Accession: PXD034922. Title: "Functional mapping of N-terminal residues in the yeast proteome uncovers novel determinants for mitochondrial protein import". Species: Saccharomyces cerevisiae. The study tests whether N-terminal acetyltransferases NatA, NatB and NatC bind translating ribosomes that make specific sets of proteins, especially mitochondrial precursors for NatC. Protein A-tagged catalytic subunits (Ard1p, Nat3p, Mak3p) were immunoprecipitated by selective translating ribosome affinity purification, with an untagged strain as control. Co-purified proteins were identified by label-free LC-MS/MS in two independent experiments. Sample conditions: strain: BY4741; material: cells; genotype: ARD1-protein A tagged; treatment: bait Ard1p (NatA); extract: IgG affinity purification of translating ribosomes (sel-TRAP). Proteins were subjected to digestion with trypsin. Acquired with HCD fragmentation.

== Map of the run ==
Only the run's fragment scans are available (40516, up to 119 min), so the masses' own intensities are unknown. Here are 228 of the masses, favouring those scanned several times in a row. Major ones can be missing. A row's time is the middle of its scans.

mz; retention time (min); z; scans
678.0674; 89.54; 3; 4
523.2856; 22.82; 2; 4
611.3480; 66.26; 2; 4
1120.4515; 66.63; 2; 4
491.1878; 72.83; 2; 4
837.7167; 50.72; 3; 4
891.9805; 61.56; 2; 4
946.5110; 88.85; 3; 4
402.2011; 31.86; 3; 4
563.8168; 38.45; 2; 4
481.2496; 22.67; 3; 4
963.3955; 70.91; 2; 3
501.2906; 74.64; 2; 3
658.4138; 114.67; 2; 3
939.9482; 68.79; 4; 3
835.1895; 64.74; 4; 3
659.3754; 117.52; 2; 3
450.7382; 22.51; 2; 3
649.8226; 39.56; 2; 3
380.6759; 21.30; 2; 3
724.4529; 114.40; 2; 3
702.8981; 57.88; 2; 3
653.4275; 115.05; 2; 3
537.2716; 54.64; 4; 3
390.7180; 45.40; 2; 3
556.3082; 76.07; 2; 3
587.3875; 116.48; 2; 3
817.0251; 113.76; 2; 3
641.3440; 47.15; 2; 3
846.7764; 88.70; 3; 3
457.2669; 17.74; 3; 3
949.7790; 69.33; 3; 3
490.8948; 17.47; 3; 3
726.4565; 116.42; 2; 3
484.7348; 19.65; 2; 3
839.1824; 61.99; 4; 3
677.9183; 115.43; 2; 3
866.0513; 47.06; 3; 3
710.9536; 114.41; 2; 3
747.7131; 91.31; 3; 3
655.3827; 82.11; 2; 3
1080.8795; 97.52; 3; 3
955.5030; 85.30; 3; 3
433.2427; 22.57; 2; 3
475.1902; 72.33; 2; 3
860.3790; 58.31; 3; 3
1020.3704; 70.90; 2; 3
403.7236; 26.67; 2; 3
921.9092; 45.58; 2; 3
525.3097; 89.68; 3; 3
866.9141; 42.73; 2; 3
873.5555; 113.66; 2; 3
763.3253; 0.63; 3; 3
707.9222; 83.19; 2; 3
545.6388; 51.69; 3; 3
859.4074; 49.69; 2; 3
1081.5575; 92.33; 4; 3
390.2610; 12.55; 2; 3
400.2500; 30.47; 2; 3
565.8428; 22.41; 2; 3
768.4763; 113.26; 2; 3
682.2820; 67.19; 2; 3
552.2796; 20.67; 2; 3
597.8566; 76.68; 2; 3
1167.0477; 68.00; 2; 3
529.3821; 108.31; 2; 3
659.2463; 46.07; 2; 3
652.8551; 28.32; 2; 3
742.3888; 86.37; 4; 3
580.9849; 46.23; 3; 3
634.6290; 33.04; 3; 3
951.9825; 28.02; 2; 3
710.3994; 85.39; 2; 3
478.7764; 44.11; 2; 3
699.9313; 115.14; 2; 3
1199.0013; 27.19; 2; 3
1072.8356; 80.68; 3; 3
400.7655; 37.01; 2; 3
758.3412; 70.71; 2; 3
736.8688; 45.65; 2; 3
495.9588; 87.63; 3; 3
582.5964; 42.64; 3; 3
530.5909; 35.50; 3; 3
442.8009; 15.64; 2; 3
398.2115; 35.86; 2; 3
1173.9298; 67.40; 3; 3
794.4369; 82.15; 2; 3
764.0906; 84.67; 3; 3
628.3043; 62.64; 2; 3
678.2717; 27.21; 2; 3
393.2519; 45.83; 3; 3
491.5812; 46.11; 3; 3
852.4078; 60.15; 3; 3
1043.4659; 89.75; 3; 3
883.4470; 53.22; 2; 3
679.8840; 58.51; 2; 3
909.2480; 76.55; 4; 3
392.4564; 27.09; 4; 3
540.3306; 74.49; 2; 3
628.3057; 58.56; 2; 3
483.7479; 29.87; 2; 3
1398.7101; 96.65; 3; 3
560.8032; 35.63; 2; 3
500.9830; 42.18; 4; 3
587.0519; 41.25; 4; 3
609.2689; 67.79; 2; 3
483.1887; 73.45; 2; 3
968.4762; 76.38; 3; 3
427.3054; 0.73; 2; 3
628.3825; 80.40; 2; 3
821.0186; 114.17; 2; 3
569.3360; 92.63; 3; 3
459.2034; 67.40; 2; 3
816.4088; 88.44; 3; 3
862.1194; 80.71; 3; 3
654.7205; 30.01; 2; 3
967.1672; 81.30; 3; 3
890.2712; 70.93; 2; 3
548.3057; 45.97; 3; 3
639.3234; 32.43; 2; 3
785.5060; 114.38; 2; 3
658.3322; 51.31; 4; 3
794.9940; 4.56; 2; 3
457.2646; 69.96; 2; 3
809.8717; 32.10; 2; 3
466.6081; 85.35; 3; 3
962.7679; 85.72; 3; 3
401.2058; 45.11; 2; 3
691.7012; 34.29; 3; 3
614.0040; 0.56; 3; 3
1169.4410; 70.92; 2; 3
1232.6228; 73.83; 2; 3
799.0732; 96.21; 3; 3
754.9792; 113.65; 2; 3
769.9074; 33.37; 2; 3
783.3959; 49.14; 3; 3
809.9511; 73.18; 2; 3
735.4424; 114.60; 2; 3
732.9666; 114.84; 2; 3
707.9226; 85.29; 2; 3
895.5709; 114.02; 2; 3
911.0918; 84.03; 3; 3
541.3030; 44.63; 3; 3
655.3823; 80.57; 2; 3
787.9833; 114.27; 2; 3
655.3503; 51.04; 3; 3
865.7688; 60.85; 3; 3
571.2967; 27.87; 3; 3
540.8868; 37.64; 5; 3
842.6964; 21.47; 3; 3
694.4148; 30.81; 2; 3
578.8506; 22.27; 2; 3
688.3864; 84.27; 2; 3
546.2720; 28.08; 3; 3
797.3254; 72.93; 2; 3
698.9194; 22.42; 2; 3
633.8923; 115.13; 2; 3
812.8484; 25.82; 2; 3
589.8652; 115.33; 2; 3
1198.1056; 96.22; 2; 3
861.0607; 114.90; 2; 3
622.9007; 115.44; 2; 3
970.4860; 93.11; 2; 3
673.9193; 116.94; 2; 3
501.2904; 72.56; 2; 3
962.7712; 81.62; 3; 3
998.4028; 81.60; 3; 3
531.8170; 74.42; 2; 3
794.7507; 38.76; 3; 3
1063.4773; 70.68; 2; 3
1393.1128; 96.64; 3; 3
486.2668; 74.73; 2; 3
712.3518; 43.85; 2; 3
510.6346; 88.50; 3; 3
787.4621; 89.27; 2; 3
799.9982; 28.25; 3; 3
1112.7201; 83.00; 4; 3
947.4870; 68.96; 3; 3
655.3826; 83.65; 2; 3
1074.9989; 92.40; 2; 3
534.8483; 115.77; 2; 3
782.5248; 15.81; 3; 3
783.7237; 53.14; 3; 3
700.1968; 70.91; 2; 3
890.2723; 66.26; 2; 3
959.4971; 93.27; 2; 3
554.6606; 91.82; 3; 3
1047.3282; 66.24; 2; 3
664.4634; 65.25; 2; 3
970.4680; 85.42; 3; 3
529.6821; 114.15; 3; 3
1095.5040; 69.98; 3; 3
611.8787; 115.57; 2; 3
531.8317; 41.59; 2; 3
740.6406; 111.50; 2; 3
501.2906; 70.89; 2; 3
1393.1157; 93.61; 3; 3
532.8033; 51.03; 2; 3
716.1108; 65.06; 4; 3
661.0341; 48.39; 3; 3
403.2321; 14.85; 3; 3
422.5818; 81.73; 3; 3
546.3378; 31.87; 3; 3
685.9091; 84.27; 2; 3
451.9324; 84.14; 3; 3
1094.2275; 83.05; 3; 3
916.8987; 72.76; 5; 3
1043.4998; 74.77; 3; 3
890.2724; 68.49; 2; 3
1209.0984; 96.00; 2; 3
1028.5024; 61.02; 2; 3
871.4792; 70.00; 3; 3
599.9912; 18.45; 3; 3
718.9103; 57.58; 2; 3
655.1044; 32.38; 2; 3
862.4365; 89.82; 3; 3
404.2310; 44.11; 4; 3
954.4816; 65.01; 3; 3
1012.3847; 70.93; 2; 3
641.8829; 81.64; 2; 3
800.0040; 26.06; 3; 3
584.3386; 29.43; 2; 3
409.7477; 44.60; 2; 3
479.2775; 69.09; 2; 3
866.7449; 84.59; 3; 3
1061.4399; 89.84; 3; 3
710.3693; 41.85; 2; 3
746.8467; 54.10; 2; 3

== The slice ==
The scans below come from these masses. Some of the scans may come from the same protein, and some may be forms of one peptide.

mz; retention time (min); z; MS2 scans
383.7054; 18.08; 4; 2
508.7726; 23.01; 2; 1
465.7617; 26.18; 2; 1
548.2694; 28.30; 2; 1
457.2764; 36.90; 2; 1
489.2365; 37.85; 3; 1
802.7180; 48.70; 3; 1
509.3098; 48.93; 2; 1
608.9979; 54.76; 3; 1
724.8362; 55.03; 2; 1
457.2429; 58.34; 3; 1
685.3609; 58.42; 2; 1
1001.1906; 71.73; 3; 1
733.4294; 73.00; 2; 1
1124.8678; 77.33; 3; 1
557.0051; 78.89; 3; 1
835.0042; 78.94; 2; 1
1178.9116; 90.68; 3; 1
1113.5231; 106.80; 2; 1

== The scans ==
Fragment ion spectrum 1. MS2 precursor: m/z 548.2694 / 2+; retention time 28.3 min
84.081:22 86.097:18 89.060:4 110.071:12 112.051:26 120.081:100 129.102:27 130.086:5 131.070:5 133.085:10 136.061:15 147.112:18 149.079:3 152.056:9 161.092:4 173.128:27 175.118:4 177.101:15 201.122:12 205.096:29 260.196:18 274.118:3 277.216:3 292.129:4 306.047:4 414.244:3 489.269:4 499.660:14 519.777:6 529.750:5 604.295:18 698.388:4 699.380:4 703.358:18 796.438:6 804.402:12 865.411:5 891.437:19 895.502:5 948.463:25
Sequence: FGSTVDNDLK (99%)
Peaks accounted for:
84.081  immonium K-NH3
86.097  immonium L/I
120.081  immonium F
129.102  y1-H2O
130.086  y1-NH3
147.112  y1
173.128  internal TV-CO
177.101  a2
201.122  internal TV
205.096  b2
260.196  y2
274.118  b3-H2O
292.129  b3
489.269  y4
604.295  y5
703.358  y6
804.402  y7
891.437  y8
948.463  y9

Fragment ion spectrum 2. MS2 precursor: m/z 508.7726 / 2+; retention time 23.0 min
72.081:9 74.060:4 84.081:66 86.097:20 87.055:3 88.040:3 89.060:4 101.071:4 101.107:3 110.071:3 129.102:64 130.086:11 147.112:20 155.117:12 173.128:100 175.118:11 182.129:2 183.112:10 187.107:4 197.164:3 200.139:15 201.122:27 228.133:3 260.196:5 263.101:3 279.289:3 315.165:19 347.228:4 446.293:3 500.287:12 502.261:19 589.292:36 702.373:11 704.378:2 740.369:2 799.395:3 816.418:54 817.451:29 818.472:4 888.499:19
Sequence: TVNLSPTER (99%)
Peaks accounted for:
72.081  immonium V
74.060  a1
86.097  immonium L/I
87.055  immonium N
173.128  a2
175.118  y1
183.112  b2-H2O
200.139  internal NL-CO
201.122  b2
228.133  internal NL
315.165  b3
502.261  y4
589.292  y5
702.373  y6
799.395  y7-NH3
816.418  y7

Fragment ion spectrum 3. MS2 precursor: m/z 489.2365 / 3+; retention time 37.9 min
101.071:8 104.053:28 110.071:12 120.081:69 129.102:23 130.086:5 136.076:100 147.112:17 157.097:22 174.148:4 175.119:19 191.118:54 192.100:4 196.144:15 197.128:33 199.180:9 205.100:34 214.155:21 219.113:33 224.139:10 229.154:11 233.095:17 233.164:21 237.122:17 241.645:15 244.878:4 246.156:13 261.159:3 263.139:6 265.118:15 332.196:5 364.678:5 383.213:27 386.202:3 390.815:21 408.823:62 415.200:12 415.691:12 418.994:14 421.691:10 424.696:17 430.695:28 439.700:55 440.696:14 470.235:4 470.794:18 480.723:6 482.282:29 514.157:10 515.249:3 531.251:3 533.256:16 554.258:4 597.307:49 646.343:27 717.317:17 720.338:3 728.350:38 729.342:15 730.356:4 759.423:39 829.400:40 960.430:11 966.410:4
Sequence: QLYTMTMDVHAR (99%)
Peaks accounted for:
101.071  a1
104.053  immonium M
110.071  immonium H
136.076  immonium Y
175.119  y1
214.155  a2
224.139  b2-H2O
241.645  y4++
246.156  y2
364.678  y6++
383.213  y3
415.200  y7++
480.723  y8++
482.282  y4
531.251  y9++
597.307  y5
720.338  b6-H2O
728.350  y6
829.400  y7
960.430  y8
966.410  b8-H2O

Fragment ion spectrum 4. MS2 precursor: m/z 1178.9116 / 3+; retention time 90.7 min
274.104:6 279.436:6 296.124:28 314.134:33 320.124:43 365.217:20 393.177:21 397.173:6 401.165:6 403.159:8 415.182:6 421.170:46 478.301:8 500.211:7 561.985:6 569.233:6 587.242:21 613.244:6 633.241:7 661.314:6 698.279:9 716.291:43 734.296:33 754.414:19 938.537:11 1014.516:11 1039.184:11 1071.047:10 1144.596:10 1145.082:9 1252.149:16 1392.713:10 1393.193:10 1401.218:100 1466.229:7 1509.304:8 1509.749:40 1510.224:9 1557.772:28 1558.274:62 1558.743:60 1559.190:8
Sequence: FGDTPSEPSDTLFLGNLSFNADRDAIFELFAK (90%)
Peaks accounted for:
274.104  internal GDT
296.124  internal DTP-H2O
314.134  internal DTP
320.124  b3
365.217  y3
393.177  a4
401.165  internal DTPS
403.159  b4-H2O
415.182  internal TPSE
421.170  b4
478.301  y4
500.211  b5-H2O
587.242  b6-H2O
613.244  internal PSEPSD
661.314  internal PSDTLF
716.291  b7-H2O
734.296  b7
754.414  y6
938.537  y8
1014.516  y18++
1071.047  y19++
1144.596  y20++
1392.713  y25-NH3++
1401.218  y25++
1509.749  y13
1557.772  y28++
1558.274  y28++ iso1

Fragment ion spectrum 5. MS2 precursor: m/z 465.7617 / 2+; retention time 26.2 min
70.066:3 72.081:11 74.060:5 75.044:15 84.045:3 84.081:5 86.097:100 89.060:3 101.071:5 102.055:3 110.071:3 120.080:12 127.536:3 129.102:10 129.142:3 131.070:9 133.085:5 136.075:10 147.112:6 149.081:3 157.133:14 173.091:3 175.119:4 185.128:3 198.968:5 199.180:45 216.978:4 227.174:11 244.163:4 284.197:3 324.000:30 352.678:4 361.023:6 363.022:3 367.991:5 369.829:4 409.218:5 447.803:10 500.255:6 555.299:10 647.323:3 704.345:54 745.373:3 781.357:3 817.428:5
Sequence: LLGFTSHR (99%)
Peaks accounted for:
74.060  immonium T
86.097  immonium L/I
110.071  immonium H
120.080  immonium F
175.119  y1
199.180  a2
227.174  b2
284.197  b3
352.678  y6++
409.218  y7++
500.255  y4
647.323  y5
704.345  y6
817.428  y7

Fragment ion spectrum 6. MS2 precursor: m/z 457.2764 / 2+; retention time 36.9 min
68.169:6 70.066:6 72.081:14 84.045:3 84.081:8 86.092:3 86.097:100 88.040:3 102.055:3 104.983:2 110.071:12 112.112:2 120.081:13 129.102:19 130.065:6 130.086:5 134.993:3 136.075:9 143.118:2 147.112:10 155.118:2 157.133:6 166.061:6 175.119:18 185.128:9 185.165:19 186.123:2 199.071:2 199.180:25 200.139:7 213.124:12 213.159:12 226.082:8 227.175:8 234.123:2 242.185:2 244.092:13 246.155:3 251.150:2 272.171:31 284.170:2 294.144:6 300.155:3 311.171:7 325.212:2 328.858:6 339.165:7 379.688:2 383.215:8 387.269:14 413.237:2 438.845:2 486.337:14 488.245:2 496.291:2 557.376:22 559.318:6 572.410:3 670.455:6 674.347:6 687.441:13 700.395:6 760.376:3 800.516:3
Sequence: ENIAVVIR (99%)
Peaks accounted for:
72.081  immonium V
84.045  immonium E-H2O
86.097  immonium L/I
102.055  a1
175.119  y1
226.082  b2-H2O
244.092  b2
339.165  b3-H2O
387.269  y3
486.337  y4
557.376  y5
670.455  y6

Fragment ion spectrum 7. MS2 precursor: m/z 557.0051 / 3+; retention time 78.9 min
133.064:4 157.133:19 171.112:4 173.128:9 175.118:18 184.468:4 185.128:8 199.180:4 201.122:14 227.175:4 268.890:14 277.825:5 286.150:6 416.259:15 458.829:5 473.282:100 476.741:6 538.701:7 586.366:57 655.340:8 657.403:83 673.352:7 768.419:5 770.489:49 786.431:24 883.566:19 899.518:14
Sequence: LSSVQSAILLAIGLQR (99%)
Peaks accounted for:
157.133  internal AI-CO
171.112  internal IG
173.128  a2
175.118  y1
185.128  internal AI
199.180  internal IL-CO
201.122  b2
227.175  internal IL
286.150  y2-NH3
416.259  y3
473.282  y4
586.366  y5
655.340  b7-H2O
657.403  y6
673.352  b7
768.419  b8-H2O
770.489  y7
786.431  b8
883.566  y8
899.518  b9

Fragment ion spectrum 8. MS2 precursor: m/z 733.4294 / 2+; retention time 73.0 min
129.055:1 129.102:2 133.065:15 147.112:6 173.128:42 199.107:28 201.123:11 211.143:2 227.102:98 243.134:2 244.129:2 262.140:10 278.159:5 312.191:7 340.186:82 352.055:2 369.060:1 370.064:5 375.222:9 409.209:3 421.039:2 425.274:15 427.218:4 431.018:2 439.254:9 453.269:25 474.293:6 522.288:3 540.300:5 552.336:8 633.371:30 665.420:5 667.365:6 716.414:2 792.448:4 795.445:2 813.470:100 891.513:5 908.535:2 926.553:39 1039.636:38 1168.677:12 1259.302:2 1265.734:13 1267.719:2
Sequence: SLPEILPLEVIDK (99%)
Peaks accounted for:
129.102  y1-H2O
147.112  y1
173.128  a2
199.107  internal PE-CO
201.123  b2
211.143  internal LP
227.102  internal PE
243.134  internal EI
244.129  y2-H2O
262.140  y2
340.186  internal LPE
375.222  y3
409.209  b4-H2O
427.218  b4
439.254  internal PLEV
453.269  internal LPEI
474.293  y4
522.288  b5-H2O
540.300  b5
552.336  internal PLEVI
633.371  y11++
667.365  internal PLEVID
716.414  y6
813.470  y7
908.535  y8-H2O
926.553  y8
1039.636  y9
1168.677  y10
1265.734  y11

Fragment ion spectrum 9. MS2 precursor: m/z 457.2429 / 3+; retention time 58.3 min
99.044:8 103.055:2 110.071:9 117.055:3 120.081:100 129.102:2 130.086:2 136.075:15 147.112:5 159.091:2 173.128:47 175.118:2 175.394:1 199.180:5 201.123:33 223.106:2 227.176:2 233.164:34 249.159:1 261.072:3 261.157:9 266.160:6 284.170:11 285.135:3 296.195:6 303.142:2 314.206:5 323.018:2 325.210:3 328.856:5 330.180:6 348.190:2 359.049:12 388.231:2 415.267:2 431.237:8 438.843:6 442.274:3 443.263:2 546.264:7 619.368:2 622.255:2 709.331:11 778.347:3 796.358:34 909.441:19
Sequence: FLSLLSYDFHK (99%)
Peaks accounted for:
110.071  immonium H
120.081  immonium F
129.102  y1-H2O
130.086  y1-NH3
136.075  immonium Y
147.112  y1
173.128  internal LS-CO
199.180  internal LL-CO
201.123  internal LS
227.176  internal LL
233.164  a2
261.157  b2
266.160  y2-H2O
284.170  y2
285.135  internal FH
296.195  internal LSL-H2O
314.206  internal LSL
330.180  b3-H2O
348.190  b3
431.237  y3
443.263  b4-H2O
546.264  y4
709.331  y5
778.347  y6-H2O
796.358  y6
909.441  y7

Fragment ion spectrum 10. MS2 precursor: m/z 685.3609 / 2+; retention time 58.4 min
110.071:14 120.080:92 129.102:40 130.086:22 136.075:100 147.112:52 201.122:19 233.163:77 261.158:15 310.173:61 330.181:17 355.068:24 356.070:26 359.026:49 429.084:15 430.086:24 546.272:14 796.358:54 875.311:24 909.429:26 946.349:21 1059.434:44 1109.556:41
Same neutral mass as scan 9, at another charge and at about the same time. Recurring here: that scan's b2, y1 and y6.
Sequence: FLSLLSYDFHK (99%)
Peaks accounted for:
110.071  immonium H
120.080  immonium F
129.102  y1-H2O
130.086  y1-NH3
136.075  immonium Y
147.112  y1
201.122  internal LS
233.163  a2
261.158  b2
330.181  b3-H2O
796.358  y6
1109.556  y9

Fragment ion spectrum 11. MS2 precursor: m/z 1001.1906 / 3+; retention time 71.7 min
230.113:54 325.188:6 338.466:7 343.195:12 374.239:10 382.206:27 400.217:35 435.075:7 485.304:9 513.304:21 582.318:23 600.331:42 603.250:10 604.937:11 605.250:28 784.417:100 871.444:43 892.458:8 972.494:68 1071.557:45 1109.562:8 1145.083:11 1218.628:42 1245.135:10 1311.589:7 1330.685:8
Sequence: SAALGISIAAAVSHGYSNIFVTSPSPENLK (90%)
Peaks accounted for:
230.113  b3
325.188  b4-H2O
343.195  b4
374.239  y3
382.206  b5-H2O
400.217  b5
485.304  a6
513.304  b6
582.318  b7-H2O
600.331  b7
784.417  y7
871.444  y8
892.458  b19++
972.494  y9
1071.557  y10
1109.562  b23++
1145.083  y22++
1218.628  y11
1245.135  y24++

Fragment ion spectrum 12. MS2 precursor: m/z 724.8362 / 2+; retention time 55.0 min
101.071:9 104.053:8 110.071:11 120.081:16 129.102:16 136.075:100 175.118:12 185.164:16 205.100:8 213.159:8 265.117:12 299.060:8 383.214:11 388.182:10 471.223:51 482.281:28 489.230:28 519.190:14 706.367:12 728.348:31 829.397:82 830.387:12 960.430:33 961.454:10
Compared with scan 3, this peptide measures about 17.03 Da lighter. Shared peaks include that scan's y1, y3, y4, y6, y7 and y8.
Sequence: (-17.03)-QLYTMTMDVHAR (99%)
Peaks accounted for:
101.071  immonium Q
104.053  immonium M
110.071  immonium H
136.075  immonium Y
175.118  y1
265.117  internal YT
383.214  y3
388.182  b3
471.223  b4-H2O
482.281  y4
489.230  b4
728.348  y6
829.397  y7
960.430  y8

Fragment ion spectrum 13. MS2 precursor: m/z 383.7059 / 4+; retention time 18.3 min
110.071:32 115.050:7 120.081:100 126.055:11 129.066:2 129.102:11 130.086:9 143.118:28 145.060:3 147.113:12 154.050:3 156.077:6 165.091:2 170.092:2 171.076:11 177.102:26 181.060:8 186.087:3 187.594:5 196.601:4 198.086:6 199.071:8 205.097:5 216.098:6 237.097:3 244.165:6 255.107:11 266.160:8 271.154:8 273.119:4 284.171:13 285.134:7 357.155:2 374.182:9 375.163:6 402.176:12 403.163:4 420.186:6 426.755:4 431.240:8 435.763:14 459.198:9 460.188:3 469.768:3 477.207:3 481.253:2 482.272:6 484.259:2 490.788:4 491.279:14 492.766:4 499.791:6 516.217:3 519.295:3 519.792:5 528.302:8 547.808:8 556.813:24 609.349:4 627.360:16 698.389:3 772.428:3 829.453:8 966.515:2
Sequence: QSGFGGQTK(+14.02)PVFHK (90%)
Peaks accounted for:
110.071  immonium H
115.050  internal GG
120.081  immonium F
129.102  y1-H2O
130.086  y1-NH3
145.060  internal SG
147.113  y1
177.102  internal GF-CO
186.087  internal GQ
198.086  b2-H2O
199.071  b2-NH3
205.097  internal GF
216.098  b2
244.165  internal TK(+14.02)
255.107  b3-H2O
266.160  y2-H2O
273.119  b3
284.171  y2
285.134  internal FH
402.176  b4-H2O
403.163  b4-NH3
420.186  b4
426.755  y7-H2O++
431.240  y3
435.763  y7++
459.198  b5-H2O
477.207  b5
481.253  internal PVFH
490.788  y8-H2O++
491.279  y8-NH3++
499.791  y8++
516.217  b6-H2O
519.295  y9-H2O++
519.792  y9-NH3++
528.302  y9++
547.808  y10-H2O++
556.813  y10++
627.360  y5

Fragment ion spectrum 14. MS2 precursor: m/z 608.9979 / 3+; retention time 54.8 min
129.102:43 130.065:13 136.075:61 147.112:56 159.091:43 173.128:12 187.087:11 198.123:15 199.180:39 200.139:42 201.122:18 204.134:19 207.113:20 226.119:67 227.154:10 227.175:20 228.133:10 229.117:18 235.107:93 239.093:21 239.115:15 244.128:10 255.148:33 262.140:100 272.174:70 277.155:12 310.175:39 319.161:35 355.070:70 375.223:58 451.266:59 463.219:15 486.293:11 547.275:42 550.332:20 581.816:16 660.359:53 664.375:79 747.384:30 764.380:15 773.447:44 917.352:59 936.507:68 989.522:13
Sequence: HTLVVNPQYLILDDGK (99%)
Peaks accounted for:
129.102  y1-H2O
136.075  immonium Y
147.112  y1
204.134  y2
239.115  b2
319.161  y3
451.266  b4
547.275  y5
550.332  b5
660.359  y6
664.375  b6
773.447  y7
936.507  y8

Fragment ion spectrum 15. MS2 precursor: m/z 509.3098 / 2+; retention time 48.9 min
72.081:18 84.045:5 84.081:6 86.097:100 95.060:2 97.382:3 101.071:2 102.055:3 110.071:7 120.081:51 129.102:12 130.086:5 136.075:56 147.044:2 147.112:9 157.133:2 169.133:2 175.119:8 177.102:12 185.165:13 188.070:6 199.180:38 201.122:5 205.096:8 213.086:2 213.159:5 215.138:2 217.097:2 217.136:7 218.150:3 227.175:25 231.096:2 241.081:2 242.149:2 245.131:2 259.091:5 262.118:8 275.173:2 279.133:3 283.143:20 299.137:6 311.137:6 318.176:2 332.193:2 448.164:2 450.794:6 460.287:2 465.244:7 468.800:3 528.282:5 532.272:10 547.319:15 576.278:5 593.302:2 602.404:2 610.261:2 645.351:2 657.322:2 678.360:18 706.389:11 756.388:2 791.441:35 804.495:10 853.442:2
Sequence: LIIMSATLR (99%)
Peaks accounted for:
86.097  immonium L/I
175.119  y1
199.180  a2
227.175  b2
460.287  y4
547.319  y5
678.360  y6
791.441  y7
Probably mixed in: YFLQFGNK/2 at m/z 508.76, with y1 147.112, b2 311.137, y3 318.176, y4 465.244, y5 593.302, y6 706.389

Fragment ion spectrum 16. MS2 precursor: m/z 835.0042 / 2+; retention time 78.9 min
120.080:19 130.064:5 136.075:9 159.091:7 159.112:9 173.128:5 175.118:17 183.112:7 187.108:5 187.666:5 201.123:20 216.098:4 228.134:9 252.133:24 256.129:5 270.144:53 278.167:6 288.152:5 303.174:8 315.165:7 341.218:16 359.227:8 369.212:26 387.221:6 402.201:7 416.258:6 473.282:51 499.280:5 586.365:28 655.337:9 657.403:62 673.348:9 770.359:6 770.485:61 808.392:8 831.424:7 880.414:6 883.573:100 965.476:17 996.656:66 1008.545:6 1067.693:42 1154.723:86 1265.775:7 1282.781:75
Same neutral mass as scan 7, in a different charge state and at about the same time. The peaks in common include scan 7's b7, y1, y3, y4, y5, y6, y7 and y8.
Sequence: LSSVQSAILLAIGLQR (99%)
Peaks accounted for:
159.112  internal SV-CO
173.128  a2
175.118  y1
183.112  b2-H2O
187.108  internal SV
201.123  b2
216.098  internal QS
228.134  internal VQ
270.144  b3-H2O
288.152  b3
303.174  y2
315.165  internal SVQ
359.227  a4
369.212  b4-H2O
387.221  b4
416.258  y3
473.282  y4
586.365  y5
655.337  b7-H2O
657.403  y6
673.348  b7
770.485  y7
883.573  y8
996.656  y9
1067.693  y10
1154.723  y11
1282.781  y12

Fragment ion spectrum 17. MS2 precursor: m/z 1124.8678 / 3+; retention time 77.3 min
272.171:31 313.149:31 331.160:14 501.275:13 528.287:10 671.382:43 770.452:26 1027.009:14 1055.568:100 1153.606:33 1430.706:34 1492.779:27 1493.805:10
Sequence: TTQVPQFLYEAGFGAEDSPDYPGMVGITQPR as its M+1 isotope (60%)
Peaks accounted for:
272.171  y2
313.149  b3-H2O
331.160  b3
501.275  y4
528.287  y10++
671.382  y6
770.452  y7
1055.568  y10
1430.706  y13

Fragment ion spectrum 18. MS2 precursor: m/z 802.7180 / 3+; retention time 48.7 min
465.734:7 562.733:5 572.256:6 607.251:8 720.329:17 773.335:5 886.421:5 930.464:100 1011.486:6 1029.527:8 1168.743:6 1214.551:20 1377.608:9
Sequence: KEDLDDGLQEAYVPINENSTR (90%)
Peaks accounted for:
465.734  y8++
572.256  b10++
720.329  y6
773.335  b7
886.421  b8
930.464  y8
1029.527  y9
1214.551  b11
1377.608  b12

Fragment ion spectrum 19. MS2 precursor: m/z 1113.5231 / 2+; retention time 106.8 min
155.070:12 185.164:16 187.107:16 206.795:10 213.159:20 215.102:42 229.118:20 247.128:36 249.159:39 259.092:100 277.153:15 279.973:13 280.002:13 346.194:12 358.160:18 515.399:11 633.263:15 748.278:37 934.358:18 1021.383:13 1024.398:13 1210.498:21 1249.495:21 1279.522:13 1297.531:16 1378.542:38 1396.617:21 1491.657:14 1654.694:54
Sequence: YLPDGSFEDWSVEELIVDL (90%)
Peaks accounted for:
229.118  y2-H2O
247.128  y2
249.159  a2
277.153  b2
346.194  y3
358.160  internal VEE
1210.498  b10
1279.522  b11-H2O
1297.531  b11
1396.617  b12
1654.694  b14

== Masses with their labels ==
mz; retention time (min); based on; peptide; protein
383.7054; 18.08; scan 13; QSGFGGQTK(+14.02)PVFHK; RPL42A
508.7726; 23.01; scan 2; TVNLSPTER; ECM16
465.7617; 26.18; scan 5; LLGFTSHR; KRE33
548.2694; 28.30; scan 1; FGSTVDNDLK; ECM16
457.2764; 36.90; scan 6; ENIAVVIR; ECM16
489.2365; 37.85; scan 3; QLYTMTMDVHAR; KRE33
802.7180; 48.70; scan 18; KEDLDDGLQEAYVPINENSTR; ECM16
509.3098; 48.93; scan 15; LIIMSATLR; ECM16
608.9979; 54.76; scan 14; HTLVVNPQYLILDDGK; FAP1
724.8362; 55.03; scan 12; (-17.03)-QLYTMTMDVHAR; KRE33
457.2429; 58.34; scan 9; FLSLLSYDFHK; KRE33
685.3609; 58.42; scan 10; FLSLLSYDFHK; KRE33
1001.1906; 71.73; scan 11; SAALGISIAAAVSHGYSNIFVTSPSPENLK; KRE33
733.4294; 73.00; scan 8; SLPEILPLEVIDK; LSM5
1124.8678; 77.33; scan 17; TTQVPQFLYEAGFGAEDSPDYPGMVGITQPR as its M+1 isotope (uncertain); ECM16, if the peptide is right
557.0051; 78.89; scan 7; LSSVQSAILLAIGLQR; KRE33
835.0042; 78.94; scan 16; LSSVQSAILLAIGLQR; KRE33
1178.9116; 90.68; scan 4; FGDTPSEPSDTLFLGNLSFNADRDAIFELFAK; NSR1
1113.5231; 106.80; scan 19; YLPDGSFEDWSVEELIVDL; RPO26

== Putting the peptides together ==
- Scans 1, 2, 6, 15 and 18: 5 peptides of Probable ATP-dependent RNA helicase DHR1 (ECM16, Q04217). These scans cover residues 351-371, 555-563, 1056-1063, 1201-1209 and 1217-1226 of its 1267 residues. Scan 17 may belong here too.
- Scans 3, 5, 7, 9, 10, 11, 12 and 16: 5 peptides of RNA cytidine acetyltransferase (KRE33, P53914). These scans cover residues 63-70, 160-171, 290-319, 785-795 and 877-892 of its 1056 residues.